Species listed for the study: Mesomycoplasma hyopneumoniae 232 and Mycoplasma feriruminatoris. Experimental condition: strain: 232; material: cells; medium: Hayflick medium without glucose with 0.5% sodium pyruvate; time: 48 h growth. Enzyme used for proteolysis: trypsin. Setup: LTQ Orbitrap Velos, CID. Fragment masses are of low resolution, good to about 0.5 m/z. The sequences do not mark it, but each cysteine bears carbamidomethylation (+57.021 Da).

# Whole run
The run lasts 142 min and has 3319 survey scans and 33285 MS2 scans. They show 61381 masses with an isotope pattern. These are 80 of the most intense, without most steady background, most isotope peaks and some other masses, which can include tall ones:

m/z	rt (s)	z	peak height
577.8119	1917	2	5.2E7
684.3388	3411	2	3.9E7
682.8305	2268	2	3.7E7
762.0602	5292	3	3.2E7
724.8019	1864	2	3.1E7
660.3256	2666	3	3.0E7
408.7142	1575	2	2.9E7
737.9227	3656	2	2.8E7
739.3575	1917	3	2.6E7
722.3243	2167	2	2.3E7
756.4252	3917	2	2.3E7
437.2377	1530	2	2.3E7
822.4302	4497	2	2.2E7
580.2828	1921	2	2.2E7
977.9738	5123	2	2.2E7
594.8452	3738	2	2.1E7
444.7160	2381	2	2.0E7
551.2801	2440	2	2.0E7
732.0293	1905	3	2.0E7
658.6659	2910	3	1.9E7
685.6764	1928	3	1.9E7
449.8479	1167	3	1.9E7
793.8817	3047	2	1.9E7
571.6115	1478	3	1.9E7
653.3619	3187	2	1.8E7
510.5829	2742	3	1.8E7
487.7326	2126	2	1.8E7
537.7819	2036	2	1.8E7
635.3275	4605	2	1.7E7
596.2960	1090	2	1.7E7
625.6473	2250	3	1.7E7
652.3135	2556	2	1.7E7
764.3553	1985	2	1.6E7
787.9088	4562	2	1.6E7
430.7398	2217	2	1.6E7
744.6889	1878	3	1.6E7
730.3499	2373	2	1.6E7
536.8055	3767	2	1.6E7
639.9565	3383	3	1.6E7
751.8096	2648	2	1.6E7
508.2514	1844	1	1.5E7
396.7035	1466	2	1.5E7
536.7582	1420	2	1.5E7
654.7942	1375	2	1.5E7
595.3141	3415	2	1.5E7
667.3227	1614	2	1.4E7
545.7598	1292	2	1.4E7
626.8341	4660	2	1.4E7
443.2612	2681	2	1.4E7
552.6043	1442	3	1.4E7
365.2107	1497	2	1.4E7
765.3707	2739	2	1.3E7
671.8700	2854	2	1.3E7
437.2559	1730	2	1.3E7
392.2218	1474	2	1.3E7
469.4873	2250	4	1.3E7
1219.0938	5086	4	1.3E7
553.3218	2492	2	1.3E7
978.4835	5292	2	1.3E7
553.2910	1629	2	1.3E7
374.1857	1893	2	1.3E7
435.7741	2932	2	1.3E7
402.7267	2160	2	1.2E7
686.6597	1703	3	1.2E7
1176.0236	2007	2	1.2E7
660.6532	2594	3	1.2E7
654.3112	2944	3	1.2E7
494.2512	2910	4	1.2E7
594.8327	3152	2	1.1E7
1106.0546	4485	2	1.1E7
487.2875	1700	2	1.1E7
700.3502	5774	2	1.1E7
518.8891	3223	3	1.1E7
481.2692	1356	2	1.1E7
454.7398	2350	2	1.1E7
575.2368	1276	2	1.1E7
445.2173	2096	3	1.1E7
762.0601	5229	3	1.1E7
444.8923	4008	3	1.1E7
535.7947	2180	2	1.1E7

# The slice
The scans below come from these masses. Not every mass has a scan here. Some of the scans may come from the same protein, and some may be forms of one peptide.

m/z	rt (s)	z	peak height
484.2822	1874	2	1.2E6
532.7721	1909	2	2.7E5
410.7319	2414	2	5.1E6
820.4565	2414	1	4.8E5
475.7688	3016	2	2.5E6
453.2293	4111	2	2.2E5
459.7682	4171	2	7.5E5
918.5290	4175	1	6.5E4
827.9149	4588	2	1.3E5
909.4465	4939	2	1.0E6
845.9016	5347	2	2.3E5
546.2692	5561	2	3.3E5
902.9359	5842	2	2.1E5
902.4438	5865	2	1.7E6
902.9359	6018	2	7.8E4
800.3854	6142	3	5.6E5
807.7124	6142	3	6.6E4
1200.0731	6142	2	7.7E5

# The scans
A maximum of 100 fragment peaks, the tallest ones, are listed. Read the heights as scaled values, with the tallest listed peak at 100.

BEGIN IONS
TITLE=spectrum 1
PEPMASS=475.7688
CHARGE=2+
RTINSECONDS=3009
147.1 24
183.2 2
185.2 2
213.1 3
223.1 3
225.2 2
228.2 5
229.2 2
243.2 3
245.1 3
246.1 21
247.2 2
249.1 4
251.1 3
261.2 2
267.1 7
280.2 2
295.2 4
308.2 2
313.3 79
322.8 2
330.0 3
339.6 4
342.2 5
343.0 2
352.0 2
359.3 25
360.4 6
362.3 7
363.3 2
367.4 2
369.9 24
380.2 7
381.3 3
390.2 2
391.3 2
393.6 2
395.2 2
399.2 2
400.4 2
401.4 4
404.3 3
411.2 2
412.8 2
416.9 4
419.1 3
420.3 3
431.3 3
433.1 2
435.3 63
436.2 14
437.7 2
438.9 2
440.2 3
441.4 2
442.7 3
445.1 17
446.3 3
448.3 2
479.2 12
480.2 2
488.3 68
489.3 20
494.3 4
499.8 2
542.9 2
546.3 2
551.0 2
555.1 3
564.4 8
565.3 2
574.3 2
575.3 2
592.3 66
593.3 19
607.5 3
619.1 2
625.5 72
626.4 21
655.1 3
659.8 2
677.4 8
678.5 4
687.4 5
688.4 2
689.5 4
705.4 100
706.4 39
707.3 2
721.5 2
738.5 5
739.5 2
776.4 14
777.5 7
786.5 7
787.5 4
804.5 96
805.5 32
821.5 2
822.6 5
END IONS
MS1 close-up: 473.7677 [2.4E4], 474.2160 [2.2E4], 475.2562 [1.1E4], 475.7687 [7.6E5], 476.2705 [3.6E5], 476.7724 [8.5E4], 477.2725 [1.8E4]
Best match: (pyro)-QTIHELVK
Chance of being right: 0.99
Explained peaks: 147.1 is y1, 213.1 is b2, 228.2 is y2-H2O, 246.1 is y2, 308.2 is b3-H2O, 313.3 is y5^2+, 342.2 is y3-NH3, 359.3 is y3, 360.4 is y3 isotope, 369.9 is y6^2+, 445.1 is b4-H2O, 488.3 is y4, 489.3 is y4 isotope, 574.3 is b5-H2O, 592.3 is b5, 593.3 is b5 isotope, 625.5 is y5, 626.4 is y5 isotope, 677.4 is a6, 687.4 is b6-H2O, 705.4 is b6, 706.4 is b6 isotope, 738.5 is y6, 739.5 is y6 isotope, 776.4 is a7, 786.5 is b7-H2O, 804.5 is b7, 805.5 is b7 isotope

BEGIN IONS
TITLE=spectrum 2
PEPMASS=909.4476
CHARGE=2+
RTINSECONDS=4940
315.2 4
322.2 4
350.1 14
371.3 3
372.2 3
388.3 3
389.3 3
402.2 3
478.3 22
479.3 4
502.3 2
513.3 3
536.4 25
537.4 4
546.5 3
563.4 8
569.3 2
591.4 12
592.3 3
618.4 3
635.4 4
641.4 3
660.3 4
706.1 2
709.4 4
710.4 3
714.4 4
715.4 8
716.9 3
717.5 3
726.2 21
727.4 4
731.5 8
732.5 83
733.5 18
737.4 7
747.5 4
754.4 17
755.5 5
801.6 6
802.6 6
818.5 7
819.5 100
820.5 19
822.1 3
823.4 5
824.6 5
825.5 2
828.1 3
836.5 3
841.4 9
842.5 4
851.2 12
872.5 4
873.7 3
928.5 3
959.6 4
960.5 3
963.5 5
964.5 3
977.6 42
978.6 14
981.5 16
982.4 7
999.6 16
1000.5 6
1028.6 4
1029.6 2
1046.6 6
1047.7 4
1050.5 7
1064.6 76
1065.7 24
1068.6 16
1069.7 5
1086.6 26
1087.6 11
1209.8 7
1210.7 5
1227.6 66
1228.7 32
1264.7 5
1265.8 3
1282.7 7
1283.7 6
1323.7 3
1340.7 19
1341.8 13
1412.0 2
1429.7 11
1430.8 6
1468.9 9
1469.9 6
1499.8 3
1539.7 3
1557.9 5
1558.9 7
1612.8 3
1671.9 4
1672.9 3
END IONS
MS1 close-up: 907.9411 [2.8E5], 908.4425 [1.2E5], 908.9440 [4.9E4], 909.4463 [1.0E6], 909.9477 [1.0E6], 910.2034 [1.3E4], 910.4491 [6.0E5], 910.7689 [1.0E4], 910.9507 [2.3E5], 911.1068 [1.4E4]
Best match: YWQIYSSASPVFQNK
Chance of being right: 0.99
Explained peaks: 322.2 is a2, 350.1 is b2, 371.3 is y3-H2O, 372.2 is y3-NH3, 389.3 is y3, 478.3 is b3, 479.3 is b3 isotope, 536.4 is y4, 537.4 is y4 isotope, 563.4 is a4, 591.4 is b4, 592.3 is b4 isotope, 618.4 is y5-NH3, 635.4 is y5, 714.4 is y6-H2O, 715.4 is y6-NH3, 732.5 is y6, 733.5 is y6 isotope, 737.4 is b5-NH3, 754.4 is b5, 755.5 is b5 isotope, 802.6 is y7-NH3, 819.5 is y7, 820.5 is y7 isotope, 823.4 is b6-H2O, 841.4 is b6, 842.5 is b6 isotope, 872.5 is y8-H2O, 928.5 is b7, 959.6 is y9-H2O, 977.6 is y9, 978.6 is y9 isotope, 981.5 is b8-H2O, 999.6 is b8, 1000.5 is b8 isotope, 1046.6 is y10-H2O, 1064.6 is y10, 1065.7 is y10 isotope, 1068.6 is b9-H2O, 1086.6 is b9, 1087.6 is b9 isotope, 1227.6 is y11, 1228.7 is y11 isotope, 1264.7 is b11-H2O, 1265.8 is b11-H2O isotope, 1282.7 is b11, 1283.7 is b11 isotope, 1323.7 is y12-NH3, 1340.7 is y12, 1341.8 is y12 isotope, 1429.7 is b12, 1430.8 is b12 isotope, 1468.9 is y13, 1469.9 is y13 isotope, 1539.7 is b13-H2O, 1557.9 is b13, 1671.9 is b14, 1672.9 is b14 isotope

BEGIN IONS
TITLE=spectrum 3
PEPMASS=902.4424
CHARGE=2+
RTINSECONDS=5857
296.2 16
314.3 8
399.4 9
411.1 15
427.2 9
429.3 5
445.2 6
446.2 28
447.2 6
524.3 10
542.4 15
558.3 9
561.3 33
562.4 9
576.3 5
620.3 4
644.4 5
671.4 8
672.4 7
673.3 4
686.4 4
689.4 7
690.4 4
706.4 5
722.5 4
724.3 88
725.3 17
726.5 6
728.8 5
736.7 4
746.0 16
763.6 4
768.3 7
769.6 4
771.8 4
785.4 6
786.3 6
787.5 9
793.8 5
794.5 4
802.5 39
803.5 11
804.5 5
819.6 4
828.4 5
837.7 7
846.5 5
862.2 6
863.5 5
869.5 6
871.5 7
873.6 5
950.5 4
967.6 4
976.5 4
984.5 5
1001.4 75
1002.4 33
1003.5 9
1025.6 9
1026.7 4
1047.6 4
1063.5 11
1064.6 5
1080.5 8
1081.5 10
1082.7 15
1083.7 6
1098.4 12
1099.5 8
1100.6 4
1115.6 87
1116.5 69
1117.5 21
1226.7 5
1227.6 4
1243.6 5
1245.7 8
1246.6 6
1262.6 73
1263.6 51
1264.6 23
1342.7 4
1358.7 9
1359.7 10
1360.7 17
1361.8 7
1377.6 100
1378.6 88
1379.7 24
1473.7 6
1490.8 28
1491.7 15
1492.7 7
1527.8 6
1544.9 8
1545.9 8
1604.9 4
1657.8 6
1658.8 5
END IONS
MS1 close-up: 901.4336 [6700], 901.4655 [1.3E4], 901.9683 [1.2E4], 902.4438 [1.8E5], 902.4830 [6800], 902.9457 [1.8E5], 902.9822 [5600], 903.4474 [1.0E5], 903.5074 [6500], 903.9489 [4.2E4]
Best match: LSLLDFNNYYDGEIK
Chance of being right: 0.99
Explained peaks: 296.2 is b3-H2O, 314.3 is b3, 399.4 is a4, 427.2 is b4, 429.3 is y4-NH3, 446.2 is y4, 447.2 is y4 isotope, 524.3 is b5-H2O, 542.4 is b5, 558.3 is y9^2+, 561.3 is y5, 562.4 is y5 isotope, 671.4 is b6-H2O, 689.4 is b6, 706.4 is y6-H2O, 724.3 is y6, 725.3 is y6 isotope, 746.0 is y12^2+, 785.4 is b7-H2O, 786.3 is b7-NH3, 802.5 is y13^2+, 869.5 is y7-H2O, 984.5 is y8-NH3, 1001.4 is y8, 1002.4 is y8 isotope, 1063.5 is b9-NH3, 1064.6 is b9-NH3 isotope, 1080.5 is b9, 1115.6 is y9, 1116.5 is y9 isotope, 1226.7 is b10-NH3, 1227.6 is b10-NH3 isotope, 1243.6 is b10, 1262.6 is y10, 1263.6 is y10 isotope, 1358.7 is b11, 1359.7 is y11-H2O, 1377.6 is y11, 1378.6 is y11 isotope, 1473.7 is y12-NH3, 1490.8 is y12, 1491.7 is y12 isotope, 1527.8 is b13-NH3, 1544.9 is b13, 1545.9 is b13 isotope, 1657.8 is b14, 1658.8 is b14 isotope

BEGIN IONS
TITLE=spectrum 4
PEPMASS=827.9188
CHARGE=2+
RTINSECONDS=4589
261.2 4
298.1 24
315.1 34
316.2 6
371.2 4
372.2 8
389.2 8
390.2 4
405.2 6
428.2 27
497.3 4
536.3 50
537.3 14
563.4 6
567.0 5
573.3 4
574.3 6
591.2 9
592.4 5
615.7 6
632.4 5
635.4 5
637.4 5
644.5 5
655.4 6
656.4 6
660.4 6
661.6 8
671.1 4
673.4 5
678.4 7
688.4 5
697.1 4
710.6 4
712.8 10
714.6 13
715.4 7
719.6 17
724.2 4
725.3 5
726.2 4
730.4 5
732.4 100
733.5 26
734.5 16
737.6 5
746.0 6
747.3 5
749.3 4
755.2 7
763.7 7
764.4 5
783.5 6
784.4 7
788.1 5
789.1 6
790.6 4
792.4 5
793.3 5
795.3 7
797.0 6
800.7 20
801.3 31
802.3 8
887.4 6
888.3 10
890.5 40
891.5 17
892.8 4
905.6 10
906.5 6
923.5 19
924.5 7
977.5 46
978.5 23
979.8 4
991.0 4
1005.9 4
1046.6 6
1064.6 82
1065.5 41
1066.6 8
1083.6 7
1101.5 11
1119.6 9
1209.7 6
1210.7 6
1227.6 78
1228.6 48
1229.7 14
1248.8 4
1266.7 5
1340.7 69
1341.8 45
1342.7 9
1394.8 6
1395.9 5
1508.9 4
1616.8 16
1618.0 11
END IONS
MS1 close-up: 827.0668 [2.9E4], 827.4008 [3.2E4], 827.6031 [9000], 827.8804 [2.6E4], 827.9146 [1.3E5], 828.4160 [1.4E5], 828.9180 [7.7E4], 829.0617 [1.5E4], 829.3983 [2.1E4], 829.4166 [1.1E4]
Relative to scan 2, the neutral mass is about 163.06 Da lighter. Recurring here: that scan's y3, y4, y5, y6, y9, y10, y11 and y12. Shifted by that mass: that scan's b3 to 315.1 (b2 here), b4 to 428.2 (b3 here), b5 to 591.2 (b4 here), b6 to 678.4 (b5 here), b9 to 923.5 (b8 here).
Best match: WQIYSSASPVFQNK
Chance of being right: 0.99
Explained peaks: 261.2 is y2, 298.1 is b2-NH3, 315.1 is b2, 371.2 is y3-H2O, 372.2 is y3-NH3, 389.2 is y3, 428.2 is b3, 536.3 is y4, 537.3 is y4 isotope, 563.4 is a4, 573.3 is b4-H2O, 574.3 is b4-NH3, 591.2 is b4, 635.4 is y5, 660.4 is b5-H2O, 678.4 is b5, 732.4 is y6, 733.5 is y6 isotope, 747.3 is b6-H2O, 890.5 is y8, 891.5 is y8 isotope, 905.6 is b8-H2O, 923.5 is b8, 924.5 is b8 isotope, 977.5 is y9, 978.5 is y9 isotope, 1046.6 is y10-H2O, 1064.6 is y10, 1065.5 is y10 isotope, 1101.5 is b10-H2O, 1119.6 is b10, 1209.7 is y11-H2O, 1210.7 is y11-NH3, 1227.6 is y11, 1228.6 is y11 isotope, 1266.7 is b11, 1340.7 is y12, 1341.8 is y12 isotope, 1394.8 is b12, 1395.9 is b12 isotope, 1508.9 is b13

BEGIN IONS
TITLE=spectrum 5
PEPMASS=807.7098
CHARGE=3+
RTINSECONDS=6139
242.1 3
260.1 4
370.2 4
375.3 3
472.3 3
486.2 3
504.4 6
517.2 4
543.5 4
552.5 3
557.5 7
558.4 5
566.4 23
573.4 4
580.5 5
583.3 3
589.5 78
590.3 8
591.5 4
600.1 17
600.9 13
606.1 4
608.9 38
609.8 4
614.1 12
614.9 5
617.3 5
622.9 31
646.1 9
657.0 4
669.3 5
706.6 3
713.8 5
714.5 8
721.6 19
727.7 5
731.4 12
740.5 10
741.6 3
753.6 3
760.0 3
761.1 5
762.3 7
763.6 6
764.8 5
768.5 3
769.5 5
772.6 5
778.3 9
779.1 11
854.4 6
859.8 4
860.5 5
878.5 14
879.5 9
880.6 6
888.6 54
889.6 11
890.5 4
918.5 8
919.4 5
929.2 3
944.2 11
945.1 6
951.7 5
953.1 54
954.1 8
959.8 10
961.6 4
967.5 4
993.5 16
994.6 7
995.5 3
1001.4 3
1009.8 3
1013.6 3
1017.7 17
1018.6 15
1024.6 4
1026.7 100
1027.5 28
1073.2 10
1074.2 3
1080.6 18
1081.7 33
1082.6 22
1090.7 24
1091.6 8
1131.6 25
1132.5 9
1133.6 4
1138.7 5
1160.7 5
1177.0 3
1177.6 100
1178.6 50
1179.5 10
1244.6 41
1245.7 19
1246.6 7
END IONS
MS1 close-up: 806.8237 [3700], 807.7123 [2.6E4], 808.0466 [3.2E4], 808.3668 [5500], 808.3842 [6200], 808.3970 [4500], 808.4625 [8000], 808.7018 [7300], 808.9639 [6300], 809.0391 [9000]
Best match: AGLQFEGYENLPSDFNLEDLK with a sodium ion in place of a proton (+21.982 Da) (unlocalised)
Chance of being right: 0.90
Explained peaks: 370.2 is b4, 375.3 is y3, 504.4 is y4, 517.2 is b5, 566.4 is b10^2+, 589.5 is y10^2+, 614.1 is b11-H2O^2+, 622.9 is b11^2+, 646.1 is y11^2+, 731.4 is y6, 778.3 is y13^2+, 878.5 is y7, 879.5 is y7 isotope, 888.6 is y15^2+, 944.2 is y16-H2O^2+, 953.1 is y16^2+, 959.8 is b17^2+, 993.5 is y8, 994.6 is y8 isotope, 1017.7 is y17-H2O^2+, 1026.7 is y17^2+, 1080.6 is y9, 1081.7 is b19^2+, 1090.7 is y18^2+, 1131.6 is b10, 1132.5 is b10 isotope, 1177.6 is y10, 1178.6 is y10 isotope, 1244.6 is b11, 1245.7 is b11 isotope

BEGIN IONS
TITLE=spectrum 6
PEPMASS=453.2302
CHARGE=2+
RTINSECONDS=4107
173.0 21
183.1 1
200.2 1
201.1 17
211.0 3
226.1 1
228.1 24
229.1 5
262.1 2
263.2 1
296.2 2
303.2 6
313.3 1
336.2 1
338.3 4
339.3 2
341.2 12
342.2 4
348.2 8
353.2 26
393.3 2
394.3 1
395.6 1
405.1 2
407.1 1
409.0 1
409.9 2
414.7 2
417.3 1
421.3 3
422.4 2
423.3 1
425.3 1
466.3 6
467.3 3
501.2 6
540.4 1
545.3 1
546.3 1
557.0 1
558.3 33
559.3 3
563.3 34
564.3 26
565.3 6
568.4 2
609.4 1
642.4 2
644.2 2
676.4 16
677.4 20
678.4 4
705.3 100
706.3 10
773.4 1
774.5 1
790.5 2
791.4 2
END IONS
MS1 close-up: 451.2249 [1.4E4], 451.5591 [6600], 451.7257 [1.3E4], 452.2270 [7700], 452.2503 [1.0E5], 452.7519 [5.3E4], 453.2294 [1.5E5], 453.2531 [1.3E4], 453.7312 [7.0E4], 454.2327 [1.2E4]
Best match: SLFGYYR
Chance of being right: 0.99
Explained peaks: 173.0 is a2, 201.1 is b2, 338.3 is y2, 348.2 is b3, 353.2 is y5^2+, 409.9 is y6^2+, 501.2 is y3, 558.3 is y4, 559.3 is y4 isotope, 705.3 is y5, 706.3 is y5 isotope

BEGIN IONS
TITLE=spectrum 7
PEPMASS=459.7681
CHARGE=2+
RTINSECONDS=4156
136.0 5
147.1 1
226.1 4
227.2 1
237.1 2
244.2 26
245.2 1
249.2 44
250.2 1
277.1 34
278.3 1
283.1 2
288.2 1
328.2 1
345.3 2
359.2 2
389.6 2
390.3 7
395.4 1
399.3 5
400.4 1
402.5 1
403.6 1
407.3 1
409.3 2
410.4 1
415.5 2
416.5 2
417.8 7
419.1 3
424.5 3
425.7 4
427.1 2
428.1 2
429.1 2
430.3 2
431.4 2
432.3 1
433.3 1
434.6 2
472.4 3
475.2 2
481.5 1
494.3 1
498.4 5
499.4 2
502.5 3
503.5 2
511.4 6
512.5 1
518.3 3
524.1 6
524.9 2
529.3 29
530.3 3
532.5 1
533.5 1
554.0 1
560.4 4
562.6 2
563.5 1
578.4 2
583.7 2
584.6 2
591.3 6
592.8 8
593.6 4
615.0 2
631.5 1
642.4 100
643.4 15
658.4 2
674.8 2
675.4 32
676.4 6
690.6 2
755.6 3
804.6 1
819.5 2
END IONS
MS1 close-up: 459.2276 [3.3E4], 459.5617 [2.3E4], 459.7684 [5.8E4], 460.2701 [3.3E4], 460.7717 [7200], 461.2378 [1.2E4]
Best match: YLLGLDPK
Chance of being right: 0.99
Explained peaks: 226.1 is y2-H2O, 244.2 is y2, 249.2 is a2, 277.1 is b2, 359.2 is y3, 390.3 is b3, 472.4 is y4, 511.4 is y5-H2O, 512.5 is y5-H2O isotope, 529.3 is y5, 530.3 is y5 isotope, 560.4 is b5, 642.4 is y6, 643.4 is y6 isotope, 675.4 is b6, 676.4 is b6 isotope, 755.6 is y7

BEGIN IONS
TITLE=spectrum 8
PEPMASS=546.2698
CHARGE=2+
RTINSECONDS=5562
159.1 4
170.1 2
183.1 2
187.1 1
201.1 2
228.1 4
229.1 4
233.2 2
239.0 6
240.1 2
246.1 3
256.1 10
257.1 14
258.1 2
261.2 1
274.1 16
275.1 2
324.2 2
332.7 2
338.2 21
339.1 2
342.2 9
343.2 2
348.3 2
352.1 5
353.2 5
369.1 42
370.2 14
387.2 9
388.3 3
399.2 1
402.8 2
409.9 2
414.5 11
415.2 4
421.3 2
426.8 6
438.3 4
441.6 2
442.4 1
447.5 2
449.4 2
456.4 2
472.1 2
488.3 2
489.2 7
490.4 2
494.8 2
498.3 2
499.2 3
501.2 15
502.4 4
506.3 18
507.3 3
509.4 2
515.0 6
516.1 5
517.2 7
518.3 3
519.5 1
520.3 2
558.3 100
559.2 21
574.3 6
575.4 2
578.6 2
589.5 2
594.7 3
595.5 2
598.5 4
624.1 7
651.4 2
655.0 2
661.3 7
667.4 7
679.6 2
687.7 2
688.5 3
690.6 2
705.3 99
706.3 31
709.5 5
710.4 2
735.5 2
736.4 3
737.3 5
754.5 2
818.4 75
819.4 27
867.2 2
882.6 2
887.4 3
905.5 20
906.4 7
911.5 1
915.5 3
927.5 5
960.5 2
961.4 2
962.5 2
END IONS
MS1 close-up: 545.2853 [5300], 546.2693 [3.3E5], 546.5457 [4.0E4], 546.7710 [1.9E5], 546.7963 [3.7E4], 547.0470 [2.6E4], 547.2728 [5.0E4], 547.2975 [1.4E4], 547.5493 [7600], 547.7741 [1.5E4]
Against scan 6, the neutral mass is about 186.08 Da heavier. Recurring here: that scan's y2, y3, y4 and y5. Shifted by that mass: that scan's b2 to 387.2 (b3 here).
Best match: WSLFGYYR
Chance of being right: 0.99
Explained peaks: 246.1 is a2, 256.1 is b2-H2O, 257.1 is b2-NH3, 274.1 is b2, 338.2 is y2, 369.1 is b3-H2O, 370.2 is b3-H2O isotope, 387.2 is b3, 388.3 is b3 isotope, 501.2 is y3, 502.4 is y3 isotope, 506.3 is a4, 558.3 is y4, 559.2 is y4 isotope, 705.3 is y5, 706.3 is y5 isotope, 736.4 is b6-H2O, 818.4 is y6, 819.4 is y6 isotope, 887.4 is y7-H2O, 905.5 is y7, 906.4 is y7 isotope

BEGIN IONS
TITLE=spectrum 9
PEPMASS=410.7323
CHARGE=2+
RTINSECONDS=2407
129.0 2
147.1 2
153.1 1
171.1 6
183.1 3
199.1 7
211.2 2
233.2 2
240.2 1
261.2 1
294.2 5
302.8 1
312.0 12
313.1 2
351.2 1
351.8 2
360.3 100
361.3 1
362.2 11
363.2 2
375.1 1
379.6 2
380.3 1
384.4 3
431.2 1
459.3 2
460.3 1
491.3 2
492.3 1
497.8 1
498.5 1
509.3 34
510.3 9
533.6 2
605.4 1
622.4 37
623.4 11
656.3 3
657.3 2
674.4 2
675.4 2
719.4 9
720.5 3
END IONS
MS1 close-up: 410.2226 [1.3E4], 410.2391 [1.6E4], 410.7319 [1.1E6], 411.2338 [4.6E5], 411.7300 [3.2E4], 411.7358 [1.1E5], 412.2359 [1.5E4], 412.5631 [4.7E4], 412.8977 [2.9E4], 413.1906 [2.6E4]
Best match: TPLFSQK
Chance of being right: 0.95
Explained peaks: 171.1 is a2, 199.1 is b2, 294.2 is b3-H2O, 312.0 is y5^2+, 360.3 is y6^2+, 362.2 is y3, 363.2 is y3 isotope, 459.3 is b4, 491.3 is y4-H2O, 509.3 is y4, 510.3 is y4 isotope, 622.4 is y5, 623.4 is y5 isotope, 656.3 is b6-H2O, 719.4 is y6, 720.5 is y6 isotope

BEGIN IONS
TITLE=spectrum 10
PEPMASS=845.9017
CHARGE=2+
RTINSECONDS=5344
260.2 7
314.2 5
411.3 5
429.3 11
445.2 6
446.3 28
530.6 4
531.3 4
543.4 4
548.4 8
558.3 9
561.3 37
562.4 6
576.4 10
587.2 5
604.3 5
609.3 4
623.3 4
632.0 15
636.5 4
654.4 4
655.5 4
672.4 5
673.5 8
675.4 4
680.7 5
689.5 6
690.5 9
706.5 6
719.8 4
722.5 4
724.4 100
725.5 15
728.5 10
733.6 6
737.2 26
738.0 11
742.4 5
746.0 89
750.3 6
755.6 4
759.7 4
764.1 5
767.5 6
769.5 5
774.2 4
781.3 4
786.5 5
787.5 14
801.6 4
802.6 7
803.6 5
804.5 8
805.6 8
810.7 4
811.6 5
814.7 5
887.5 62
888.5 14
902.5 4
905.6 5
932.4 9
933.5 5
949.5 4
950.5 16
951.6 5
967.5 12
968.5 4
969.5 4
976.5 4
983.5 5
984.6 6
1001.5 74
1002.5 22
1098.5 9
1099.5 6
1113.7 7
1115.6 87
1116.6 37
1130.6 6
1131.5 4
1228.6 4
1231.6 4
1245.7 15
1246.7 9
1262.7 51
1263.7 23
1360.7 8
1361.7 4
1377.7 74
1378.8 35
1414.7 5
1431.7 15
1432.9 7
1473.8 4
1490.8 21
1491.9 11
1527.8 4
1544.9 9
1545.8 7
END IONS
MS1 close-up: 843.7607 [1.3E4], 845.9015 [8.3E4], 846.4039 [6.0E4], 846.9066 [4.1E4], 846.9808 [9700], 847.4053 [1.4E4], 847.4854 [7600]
Compared with scan 3, this peptide measures about 113.08 Da lighter. The peaks in common include that scan's y6, y8, y9, y10, y11, y12, y12^2+ and y13^2+. Moved by the same mass: scan 3's b4 to 314.2 (b3 here), b5 to 429.3 (b4 here), b6 to 576.4 (b5 here), b9 to 967.5 (b8 here), b10 to 1130.6 (b9 here).
Best match: SLLDFNNYYDGEIK
Chance of being right: 0.99
Explained peaks: 260.2 is y2, 314.2 is b3, 411.3 is b4-H2O, 429.3 is b4, 446.3 is y4, 543.4 is y5-H2O, 548.4 is a5, 558.3 is b5-H2O, 561.3 is y5, 562.4 is y5 isotope, 576.4 is b5, 632.0 is y10^2+, 672.4 is b6-H2O, 673.5 is b6-NH3, 689.5 is y11^2+, 690.5 is b6, 706.5 is y6-H2O, 724.4 is y6, 725.5 is y6 isotope, 746.0 is y12^2+, 786.5 is b7-H2O, 787.5 is b7-NH3, 802.6 is y13^2+, 804.5 is b7, 887.5 is y7, 888.5 is y7 isotope, 949.5 is b8-H2O, 950.5 is b8-NH3, 951.6 is b8-NH3 isotope, 967.5 is b8, 968.5 is b8 isotope, 983.5 is y8-H2O, 984.6 is y8-NH3, 1001.5 is y8, 1002.5 is y8 isotope, 1098.5 is y9-NH3, 1099.5 is y9-NH3 isotope, 1115.6 is y9, 1116.6 is y9 isotope, 1130.6 is b9, 1131.5 is b9 isotope, 1228.6 is b10-NH3, 1245.7 is b10, 1246.7 is b10 isotope, 1262.7 is y10, 1263.7 is y10 isotope, 1360.7 is y11-NH3, 1361.7 is y11-NH3 isotope, 1377.7 is y11, 1378.8 is y11 isotope, 1414.7 is b12-NH3, 1431.7 is b12, 1432.9 is b12 isotope, 1473.8 is y12-NH3, 1490.8 is y12, 1491.9 is y12 isotope, 1527.8 is b13-NH3, 1544.9 is b13, 1545.8 is b13 isotope

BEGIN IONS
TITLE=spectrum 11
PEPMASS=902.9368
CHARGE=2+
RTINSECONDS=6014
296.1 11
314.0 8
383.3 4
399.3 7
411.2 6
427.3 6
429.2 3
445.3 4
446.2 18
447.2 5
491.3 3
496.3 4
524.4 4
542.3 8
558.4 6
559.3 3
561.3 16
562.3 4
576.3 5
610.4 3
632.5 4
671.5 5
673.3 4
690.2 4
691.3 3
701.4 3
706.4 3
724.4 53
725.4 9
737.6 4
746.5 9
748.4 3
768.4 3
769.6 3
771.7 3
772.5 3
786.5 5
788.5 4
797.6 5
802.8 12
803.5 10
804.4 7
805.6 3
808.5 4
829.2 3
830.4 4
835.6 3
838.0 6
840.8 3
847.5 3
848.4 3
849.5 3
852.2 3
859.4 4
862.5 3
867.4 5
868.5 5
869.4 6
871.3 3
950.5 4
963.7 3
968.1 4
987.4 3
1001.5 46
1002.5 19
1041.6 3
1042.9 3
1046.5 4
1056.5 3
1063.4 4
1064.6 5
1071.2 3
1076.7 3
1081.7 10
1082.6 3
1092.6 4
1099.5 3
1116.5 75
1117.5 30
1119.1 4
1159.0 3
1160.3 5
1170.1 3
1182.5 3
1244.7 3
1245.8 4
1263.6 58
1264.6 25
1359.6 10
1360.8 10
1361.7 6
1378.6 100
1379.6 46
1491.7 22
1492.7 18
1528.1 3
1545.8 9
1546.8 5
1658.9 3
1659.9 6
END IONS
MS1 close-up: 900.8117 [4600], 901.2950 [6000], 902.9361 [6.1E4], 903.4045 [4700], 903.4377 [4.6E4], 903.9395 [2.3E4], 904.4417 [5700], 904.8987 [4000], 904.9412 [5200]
Compared with scan 3, the neutral mass is about 0.99 Da heavier. Recurring here: scan 3's b4, b5, y4, y5, y6, y8 and y13^2+.
Best match: LSLLDFN(deam)NYYDGEIK
Chance of being right: 0.75
Alternatives: LSLLDFNN(deam)YYDGEIK 0.20
Explained peaks, assuming the first: 296.1 is b3-H2O, 399.3 is a4, 427.3 is b4, 429.2 is y4-NH3, 446.2 is y4, 447.2 is y4 isotope, 524.4 is b5-H2O, 542.3 is b5, 561.3 is y5, 562.3 is y5 isotope, 671.5 is b6-H2O, 706.4 is y6-H2O, 724.4 is y6, 725.4 is y6 isotope, 746.5 is y12^2+, 786.5 is b7-H2O, 802.8 is y13^2+, 869.4 is y7-H2O, 1001.5 is y8, 1002.5 is y8 isotope, 1064.6 is b9-NH3, 1081.7 is b9, 1082.6 is b9 isotope, 1099.5 is y9-NH3, 1116.5 is y9, 1117.5 is y9 isotope, 1244.7 is b10, 1263.6 is y10, 1264.6 is y10 isotope, 1359.6 is b11, 1360.8 is b11 isotope, 1378.6 is y11, 1379.6 is y11 isotope, 1491.7 is y12, 1492.7 is y12 isotope, 1545.8 is b13, 1546.8 is b13 isotope, 1658.9 is b14

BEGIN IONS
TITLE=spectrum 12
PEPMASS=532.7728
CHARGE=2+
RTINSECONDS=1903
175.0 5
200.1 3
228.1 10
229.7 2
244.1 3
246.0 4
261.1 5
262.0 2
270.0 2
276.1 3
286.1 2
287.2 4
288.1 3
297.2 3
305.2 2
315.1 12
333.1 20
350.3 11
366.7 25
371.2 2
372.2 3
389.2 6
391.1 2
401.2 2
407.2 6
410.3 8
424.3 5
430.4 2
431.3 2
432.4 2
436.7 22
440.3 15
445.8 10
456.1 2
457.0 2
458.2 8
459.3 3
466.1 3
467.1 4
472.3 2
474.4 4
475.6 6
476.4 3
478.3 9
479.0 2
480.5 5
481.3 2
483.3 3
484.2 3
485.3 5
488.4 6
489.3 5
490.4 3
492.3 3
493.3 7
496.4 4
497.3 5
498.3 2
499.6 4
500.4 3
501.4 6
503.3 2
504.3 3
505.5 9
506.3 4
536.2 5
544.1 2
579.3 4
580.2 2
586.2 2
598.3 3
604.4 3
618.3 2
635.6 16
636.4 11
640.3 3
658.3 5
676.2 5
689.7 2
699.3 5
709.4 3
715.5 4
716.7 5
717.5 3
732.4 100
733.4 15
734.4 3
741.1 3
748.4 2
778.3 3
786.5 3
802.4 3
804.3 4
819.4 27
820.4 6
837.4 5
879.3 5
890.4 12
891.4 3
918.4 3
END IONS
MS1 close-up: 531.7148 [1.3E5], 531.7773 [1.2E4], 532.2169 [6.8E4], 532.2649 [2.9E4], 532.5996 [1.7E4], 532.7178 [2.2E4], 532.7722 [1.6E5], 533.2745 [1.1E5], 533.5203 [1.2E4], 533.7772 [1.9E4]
Compared with scan 4, this peptide measures about 590.29 Da lighter. The peaks in common include that scan's y2, y3, y4, y6 and y8. Shifted by that mass: scan 4's b8 to 333.1 (b4 here), b12 to 804.3 (b8 here), b13 to 918.4 (b9 here).
Best match: SSASPVFQNK
Chance of being right: 0.99
Explained peaks: 175.0 is b2, 228.1 is b3-H2O, 244.1 is y2-NH3, 246.0 is b3, 261.1 is y2, 305.2 is a4, 315.1 is b4-H2O, 333.1 is b4, 366.7 is y6^2+, 371.2 is y3-H2O, 372.2 is y3-NH3, 389.2 is y3, 410.3 is y7^2+, 436.7 is y8-H2O^2+, 445.8 is y8^2+, 536.2 is y4, 618.3 is y5-NH3, 732.4 is y6, 733.4 is y6 isotope, 802.4 is y7-NH3, 804.3 is b8, 819.4 is y7, 820.4 is y7 isotope, 890.4 is y8, 891.4 is y8 isotope, 918.4 is b9

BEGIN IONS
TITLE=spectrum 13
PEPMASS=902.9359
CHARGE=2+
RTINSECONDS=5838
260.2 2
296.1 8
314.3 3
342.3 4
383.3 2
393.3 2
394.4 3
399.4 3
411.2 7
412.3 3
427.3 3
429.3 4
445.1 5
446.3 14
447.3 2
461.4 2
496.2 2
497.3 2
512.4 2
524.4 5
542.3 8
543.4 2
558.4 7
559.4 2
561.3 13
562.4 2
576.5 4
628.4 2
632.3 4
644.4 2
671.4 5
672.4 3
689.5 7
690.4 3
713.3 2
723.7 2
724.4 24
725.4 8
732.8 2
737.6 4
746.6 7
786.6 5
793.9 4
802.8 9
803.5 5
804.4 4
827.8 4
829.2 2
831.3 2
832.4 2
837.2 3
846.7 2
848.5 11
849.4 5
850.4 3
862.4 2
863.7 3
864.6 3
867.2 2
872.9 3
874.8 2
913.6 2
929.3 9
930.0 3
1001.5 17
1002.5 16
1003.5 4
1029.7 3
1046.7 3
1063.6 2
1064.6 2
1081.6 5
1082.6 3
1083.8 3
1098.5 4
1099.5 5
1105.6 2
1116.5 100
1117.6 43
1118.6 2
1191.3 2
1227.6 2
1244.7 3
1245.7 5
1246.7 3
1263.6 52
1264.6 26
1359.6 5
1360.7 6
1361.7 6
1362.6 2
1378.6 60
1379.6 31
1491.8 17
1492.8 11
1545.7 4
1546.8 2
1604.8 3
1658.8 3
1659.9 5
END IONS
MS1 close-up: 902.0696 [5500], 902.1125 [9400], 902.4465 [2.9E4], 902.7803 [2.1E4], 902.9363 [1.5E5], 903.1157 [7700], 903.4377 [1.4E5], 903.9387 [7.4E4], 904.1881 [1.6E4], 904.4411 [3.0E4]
Relative to scan 3, the neutral mass is about 0.99 Da heavier. Shared peaks include scan 3's b4, b5, b6, y4, y5, y6, y8 and y13^2+.
Best match: LSLLDFN(deam)NYYDGEIK
Chance of being right: 0.65
Alternatives: LSLLDFNN(deam)YYDGEIK 0.30
Explained peaks, assuming the first: 260.2 is y2, 296.1 is b3-H2O, 314.3 is b3, 399.4 is a4, 427.3 is b4, 429.3 is y4-NH3, 446.3 is y4, 447.3 is y4 isotope, 524.4 is b5-H2O, 542.3 is b5, 561.3 is y5, 562.4 is y5 isotope, 671.4 is b6-H2O, 689.5 is b6, 690.4 is b6 isotope, 724.4 is y6, 725.4 is y6 isotope, 802.8 is y13^2+, 1001.5 is y8, 1063.6 is b9-H2O, 1064.6 is b9-NH3, 1081.6 is b9, 1082.6 is b9 isotope, 1098.5 is y9-H2O, 1099.5 is y9-NH3, 1116.5 is y9, 1117.6 is y9 isotope, 1227.6 is b10-NH3, 1244.7 is b10, 1263.6 is y10, 1264.6 is y10 isotope, 1359.6 is b11, 1360.7 is y11-H2O, 1378.6 is y11, 1379.6 is y11 isotope, 1491.8 is y12, 1492.8 is y12 isotope, 1545.7 is b13, 1546.8 is b13 isotope, 1604.8 is y13, 1658.8 is b14

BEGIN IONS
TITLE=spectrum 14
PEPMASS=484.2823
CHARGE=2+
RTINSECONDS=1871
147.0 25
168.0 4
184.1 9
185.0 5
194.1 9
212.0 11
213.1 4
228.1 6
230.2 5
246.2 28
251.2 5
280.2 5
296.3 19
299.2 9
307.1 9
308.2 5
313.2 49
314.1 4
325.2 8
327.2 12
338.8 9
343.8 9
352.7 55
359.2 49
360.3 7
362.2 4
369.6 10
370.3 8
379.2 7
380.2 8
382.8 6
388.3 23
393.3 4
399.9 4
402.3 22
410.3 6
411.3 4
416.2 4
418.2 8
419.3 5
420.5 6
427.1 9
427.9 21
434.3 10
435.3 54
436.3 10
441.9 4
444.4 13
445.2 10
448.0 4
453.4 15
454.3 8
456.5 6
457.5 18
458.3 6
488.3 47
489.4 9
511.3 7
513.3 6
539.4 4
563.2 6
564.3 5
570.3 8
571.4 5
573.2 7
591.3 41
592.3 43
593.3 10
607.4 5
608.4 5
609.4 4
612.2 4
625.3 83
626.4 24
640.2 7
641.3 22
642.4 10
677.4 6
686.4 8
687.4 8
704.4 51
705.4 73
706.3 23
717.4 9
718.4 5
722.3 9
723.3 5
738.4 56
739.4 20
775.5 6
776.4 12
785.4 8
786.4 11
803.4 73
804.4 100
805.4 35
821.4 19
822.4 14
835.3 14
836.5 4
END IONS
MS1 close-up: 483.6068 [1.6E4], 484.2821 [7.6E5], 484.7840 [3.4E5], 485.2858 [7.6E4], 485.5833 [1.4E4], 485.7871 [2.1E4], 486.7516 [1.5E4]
Against scan 1, this peptide measures about 17.03 Da heavier. Recurring here: that scan's y1, y2, y3, y4, y5, y5^2+ and y6. Moved by the same mass: scan 1's b2 to 230.2, b6 to 722.3, b7 to 821.4.
Best match: QTIHELVK
Chance of being right: 0.99
Explained peaks: 147.0 is y1, 212.0 is b2-H2O, 228.1 is y2-H2O, 230.2 is b2, 246.2 is y2, 313.2 is y5^2+, 325.2 is b3-H2O, 359.2 is y3, 360.3 is y3 isotope, 488.3 is y4, 489.4 is y4 isotope, 591.3 is b5-H2O, 592.3 is b5-NH3, 593.3 is b5-NH3 isotope, 607.4 is y5-H2O, 608.4 is y5-NH3, 625.3 is y5, 626.4 is y5 isotope, 704.4 is b6-H2O, 705.4 is b6-NH3, 706.3 is b6-NH3 isotope, 722.3 is b6, 723.3 is b6 isotope, 738.4 is y6, 739.4 is y6 isotope, 803.4 is b7-H2O, 804.4 is b7-NH3, 805.4 is b7-NH3 isotope, 821.4 is b7

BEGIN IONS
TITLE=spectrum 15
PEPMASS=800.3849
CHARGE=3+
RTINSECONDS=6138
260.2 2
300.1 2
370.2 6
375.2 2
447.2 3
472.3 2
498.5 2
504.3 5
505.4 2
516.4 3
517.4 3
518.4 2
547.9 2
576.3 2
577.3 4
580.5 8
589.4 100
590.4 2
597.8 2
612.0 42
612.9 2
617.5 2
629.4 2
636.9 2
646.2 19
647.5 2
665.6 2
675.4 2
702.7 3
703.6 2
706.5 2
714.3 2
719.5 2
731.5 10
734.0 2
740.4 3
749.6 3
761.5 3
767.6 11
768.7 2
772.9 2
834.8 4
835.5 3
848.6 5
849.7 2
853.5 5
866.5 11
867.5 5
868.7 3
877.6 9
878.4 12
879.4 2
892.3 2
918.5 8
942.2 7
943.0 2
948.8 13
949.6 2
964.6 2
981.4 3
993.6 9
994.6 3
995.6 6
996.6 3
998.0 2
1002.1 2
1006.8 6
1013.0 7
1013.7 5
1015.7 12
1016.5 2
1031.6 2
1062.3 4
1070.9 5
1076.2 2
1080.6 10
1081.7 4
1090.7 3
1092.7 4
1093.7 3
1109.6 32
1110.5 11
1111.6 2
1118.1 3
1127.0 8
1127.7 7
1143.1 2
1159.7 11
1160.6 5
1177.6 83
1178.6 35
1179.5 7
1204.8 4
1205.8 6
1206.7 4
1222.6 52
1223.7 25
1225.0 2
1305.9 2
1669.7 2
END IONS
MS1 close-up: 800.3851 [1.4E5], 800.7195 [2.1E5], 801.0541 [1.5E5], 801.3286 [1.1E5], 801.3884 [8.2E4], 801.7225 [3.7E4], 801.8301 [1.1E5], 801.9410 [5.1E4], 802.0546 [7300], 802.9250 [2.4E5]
Compared with scan 5, the neutral mass is about 21.97 Da lighter. Recurring here: that scan's b4, y4, y6, y7, y8, y9, y10 and y10^2+. Shifted by that mass, divided by the ion's charge: that scan's b10 to 1109.6, b11 to 1222.6, b11^2+ to 612.0, b17^2+ to 948.8, y13^2+ to 767.6.
Best match: AGLQFEGYENLPSDFNLEDLK
Chance of being right: 0.99
Explained peaks: 370.2 is b4, 504.3 is y4, 505.4 is y4 isotope, 589.4 is y10^2+, 612.0 is b11^2+, 617.5 is y5, 629.4 is b6-NH3, 646.2 is b6 or y11^2+, 731.5 is y6, 761.5 is b14^2+, 767.6 is y13^2+, 866.5 is b8, 867.5 is b8 isotope, 877.6 is y15^2+, 878.4 is y7, 879.4 is y7 isotope, 942.2 is y16^2+, 948.8 is b17^2+, 993.6 is y8, 994.6 is y8 isotope, 995.6 is b9, 996.6 is b9 isotope, 1013.0 is b18^2+, 1015.7 is y17^2+, 1080.6 is y9, 1081.7 is y9 isotope, 1109.6 is b10, 1110.5 is b10 isotope, 1118.1 is b20-H2O^2+, 1127.0 is b20^2+, 1159.7 is y10-H2O, 1177.6 is y10, 1178.6 is y10 isotope, 1222.6 is b11, 1223.7 is b11 isotope

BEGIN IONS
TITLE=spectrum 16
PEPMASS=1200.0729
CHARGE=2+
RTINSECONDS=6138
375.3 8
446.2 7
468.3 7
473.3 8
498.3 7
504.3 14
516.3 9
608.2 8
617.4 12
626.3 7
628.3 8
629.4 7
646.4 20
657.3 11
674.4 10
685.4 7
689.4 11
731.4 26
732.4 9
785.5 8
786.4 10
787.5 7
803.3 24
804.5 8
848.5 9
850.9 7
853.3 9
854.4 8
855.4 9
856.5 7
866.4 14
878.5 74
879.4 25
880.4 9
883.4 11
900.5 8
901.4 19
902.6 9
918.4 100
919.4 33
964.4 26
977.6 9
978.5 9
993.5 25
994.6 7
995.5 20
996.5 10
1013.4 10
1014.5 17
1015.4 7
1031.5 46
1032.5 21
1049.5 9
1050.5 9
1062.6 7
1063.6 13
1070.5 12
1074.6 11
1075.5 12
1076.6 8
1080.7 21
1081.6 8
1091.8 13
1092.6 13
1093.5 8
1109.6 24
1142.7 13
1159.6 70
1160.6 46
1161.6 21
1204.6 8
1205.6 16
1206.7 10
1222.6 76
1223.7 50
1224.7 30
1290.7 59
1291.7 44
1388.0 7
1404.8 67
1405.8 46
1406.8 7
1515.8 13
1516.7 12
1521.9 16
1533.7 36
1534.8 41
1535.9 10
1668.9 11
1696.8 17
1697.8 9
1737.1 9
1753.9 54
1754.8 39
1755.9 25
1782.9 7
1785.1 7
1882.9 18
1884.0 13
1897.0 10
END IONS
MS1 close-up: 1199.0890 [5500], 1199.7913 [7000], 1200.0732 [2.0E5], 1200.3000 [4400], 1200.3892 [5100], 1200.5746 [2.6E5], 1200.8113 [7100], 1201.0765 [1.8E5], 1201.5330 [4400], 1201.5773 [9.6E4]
The same neutral mass as scan 15, in a different charge state and at about the same time. Shared peaks include that scan's b10, b11, y4, y5, y6, y7, y8 and y9.
Best match: AGLQFEGYENLPSDFNLEDLK
Chance of being right: 0.99
Explained peaks: 375.3 is y3, 504.3 is y4, 617.4 is y5, 628.3 is b6-H2O, 646.4 is b6, 685.4 is b7-H2O, 731.4 is y6, 732.4 is y6 isotope, 848.5 is b8-H2O, 866.4 is b8, 878.5 is y7, 879.4 is y7 isotope, 993.5 is y8, 994.6 is y8 isotope, 995.5 is b9, 996.5 is b9 isotope, 1062.6 is y9-H2O, 1063.6 is y9-NH3, 1080.7 is y9, 1081.6 is y9 isotope, 1092.6 is b10-NH3, 1093.5 is b10-NH3 isotope, 1109.6 is b10, 1204.6 is b11-H2O, 1205.6 is b11-NH3, 1206.7 is b11-NH3 isotope, 1222.6 is b11, 1223.7 is b11 isotope, 1290.7 is y11, 1291.7 is y11 isotope, 1404.8 is y12, 1405.8 is y12 isotope, 1515.8 is y13-H2O, 1521.9 is b14, 1533.7 is y13, 1534.8 is y13 isotope, 1668.9 is b15, 1696.8 is y14, 1697.8 is y14 isotope, 1753.9 is y15, 1754.8 is y15 isotope, 1782.9 is b16, 1882.9 is y16, 1884.0 is y16 isotope

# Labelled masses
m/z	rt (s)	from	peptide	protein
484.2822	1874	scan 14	QTIHELVK	mhp493
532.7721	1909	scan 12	SSASPVFQNK	mhp493
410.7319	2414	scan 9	TPLFSQK	mhp493
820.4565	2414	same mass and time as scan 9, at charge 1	TPLFSQK	mhp493
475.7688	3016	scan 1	(pyro)-QTIHELVK	mhp493
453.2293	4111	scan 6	SLFGYYR	mhp493
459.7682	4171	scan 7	YLLGLDPK	mhp493
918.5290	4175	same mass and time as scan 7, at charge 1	YLLGLDPK	mhp493
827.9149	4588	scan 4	WQIYSSASPVFQNK	mhp493
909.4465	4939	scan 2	YWQIYSSASPVFQNK	mhp493
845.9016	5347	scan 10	SLLDFNNYYDGEIK	mhp493
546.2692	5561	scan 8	WSLFGYYR	mhp493
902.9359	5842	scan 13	LSLLDFN(deam)NYYDGEIK (site uncertain)	mhp493
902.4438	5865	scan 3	LSLLDFNNYYDGEIK	mhp493
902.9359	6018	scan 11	LSLLDFN(deam)NYYDGEIK (site uncertain)	mhp493
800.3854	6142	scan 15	AGLQFEGYENLPSDFNLEDLK	mhp493
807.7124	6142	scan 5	AGLQFEGYENLPSDFNLEDLK, carrying a sodium ion in place of a proton (+21.982 Da) at an undetermined site	mhp493
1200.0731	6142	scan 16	AGLQFEGYENLPSDFNLEDLK	mhp493

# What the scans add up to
- Scans 1, 2, 3, 4, 5, 6, 7, 8, 9, 10, 11, 12, 13, 14, 15 and 16: 11 peptides of Uncharacterized protein (mhp493, Q600G2, Mesomycoplasma hyopneumoniae). These scans cover residues 656-694, 699-719, 725-731 and 736-750 of its 1879 residues.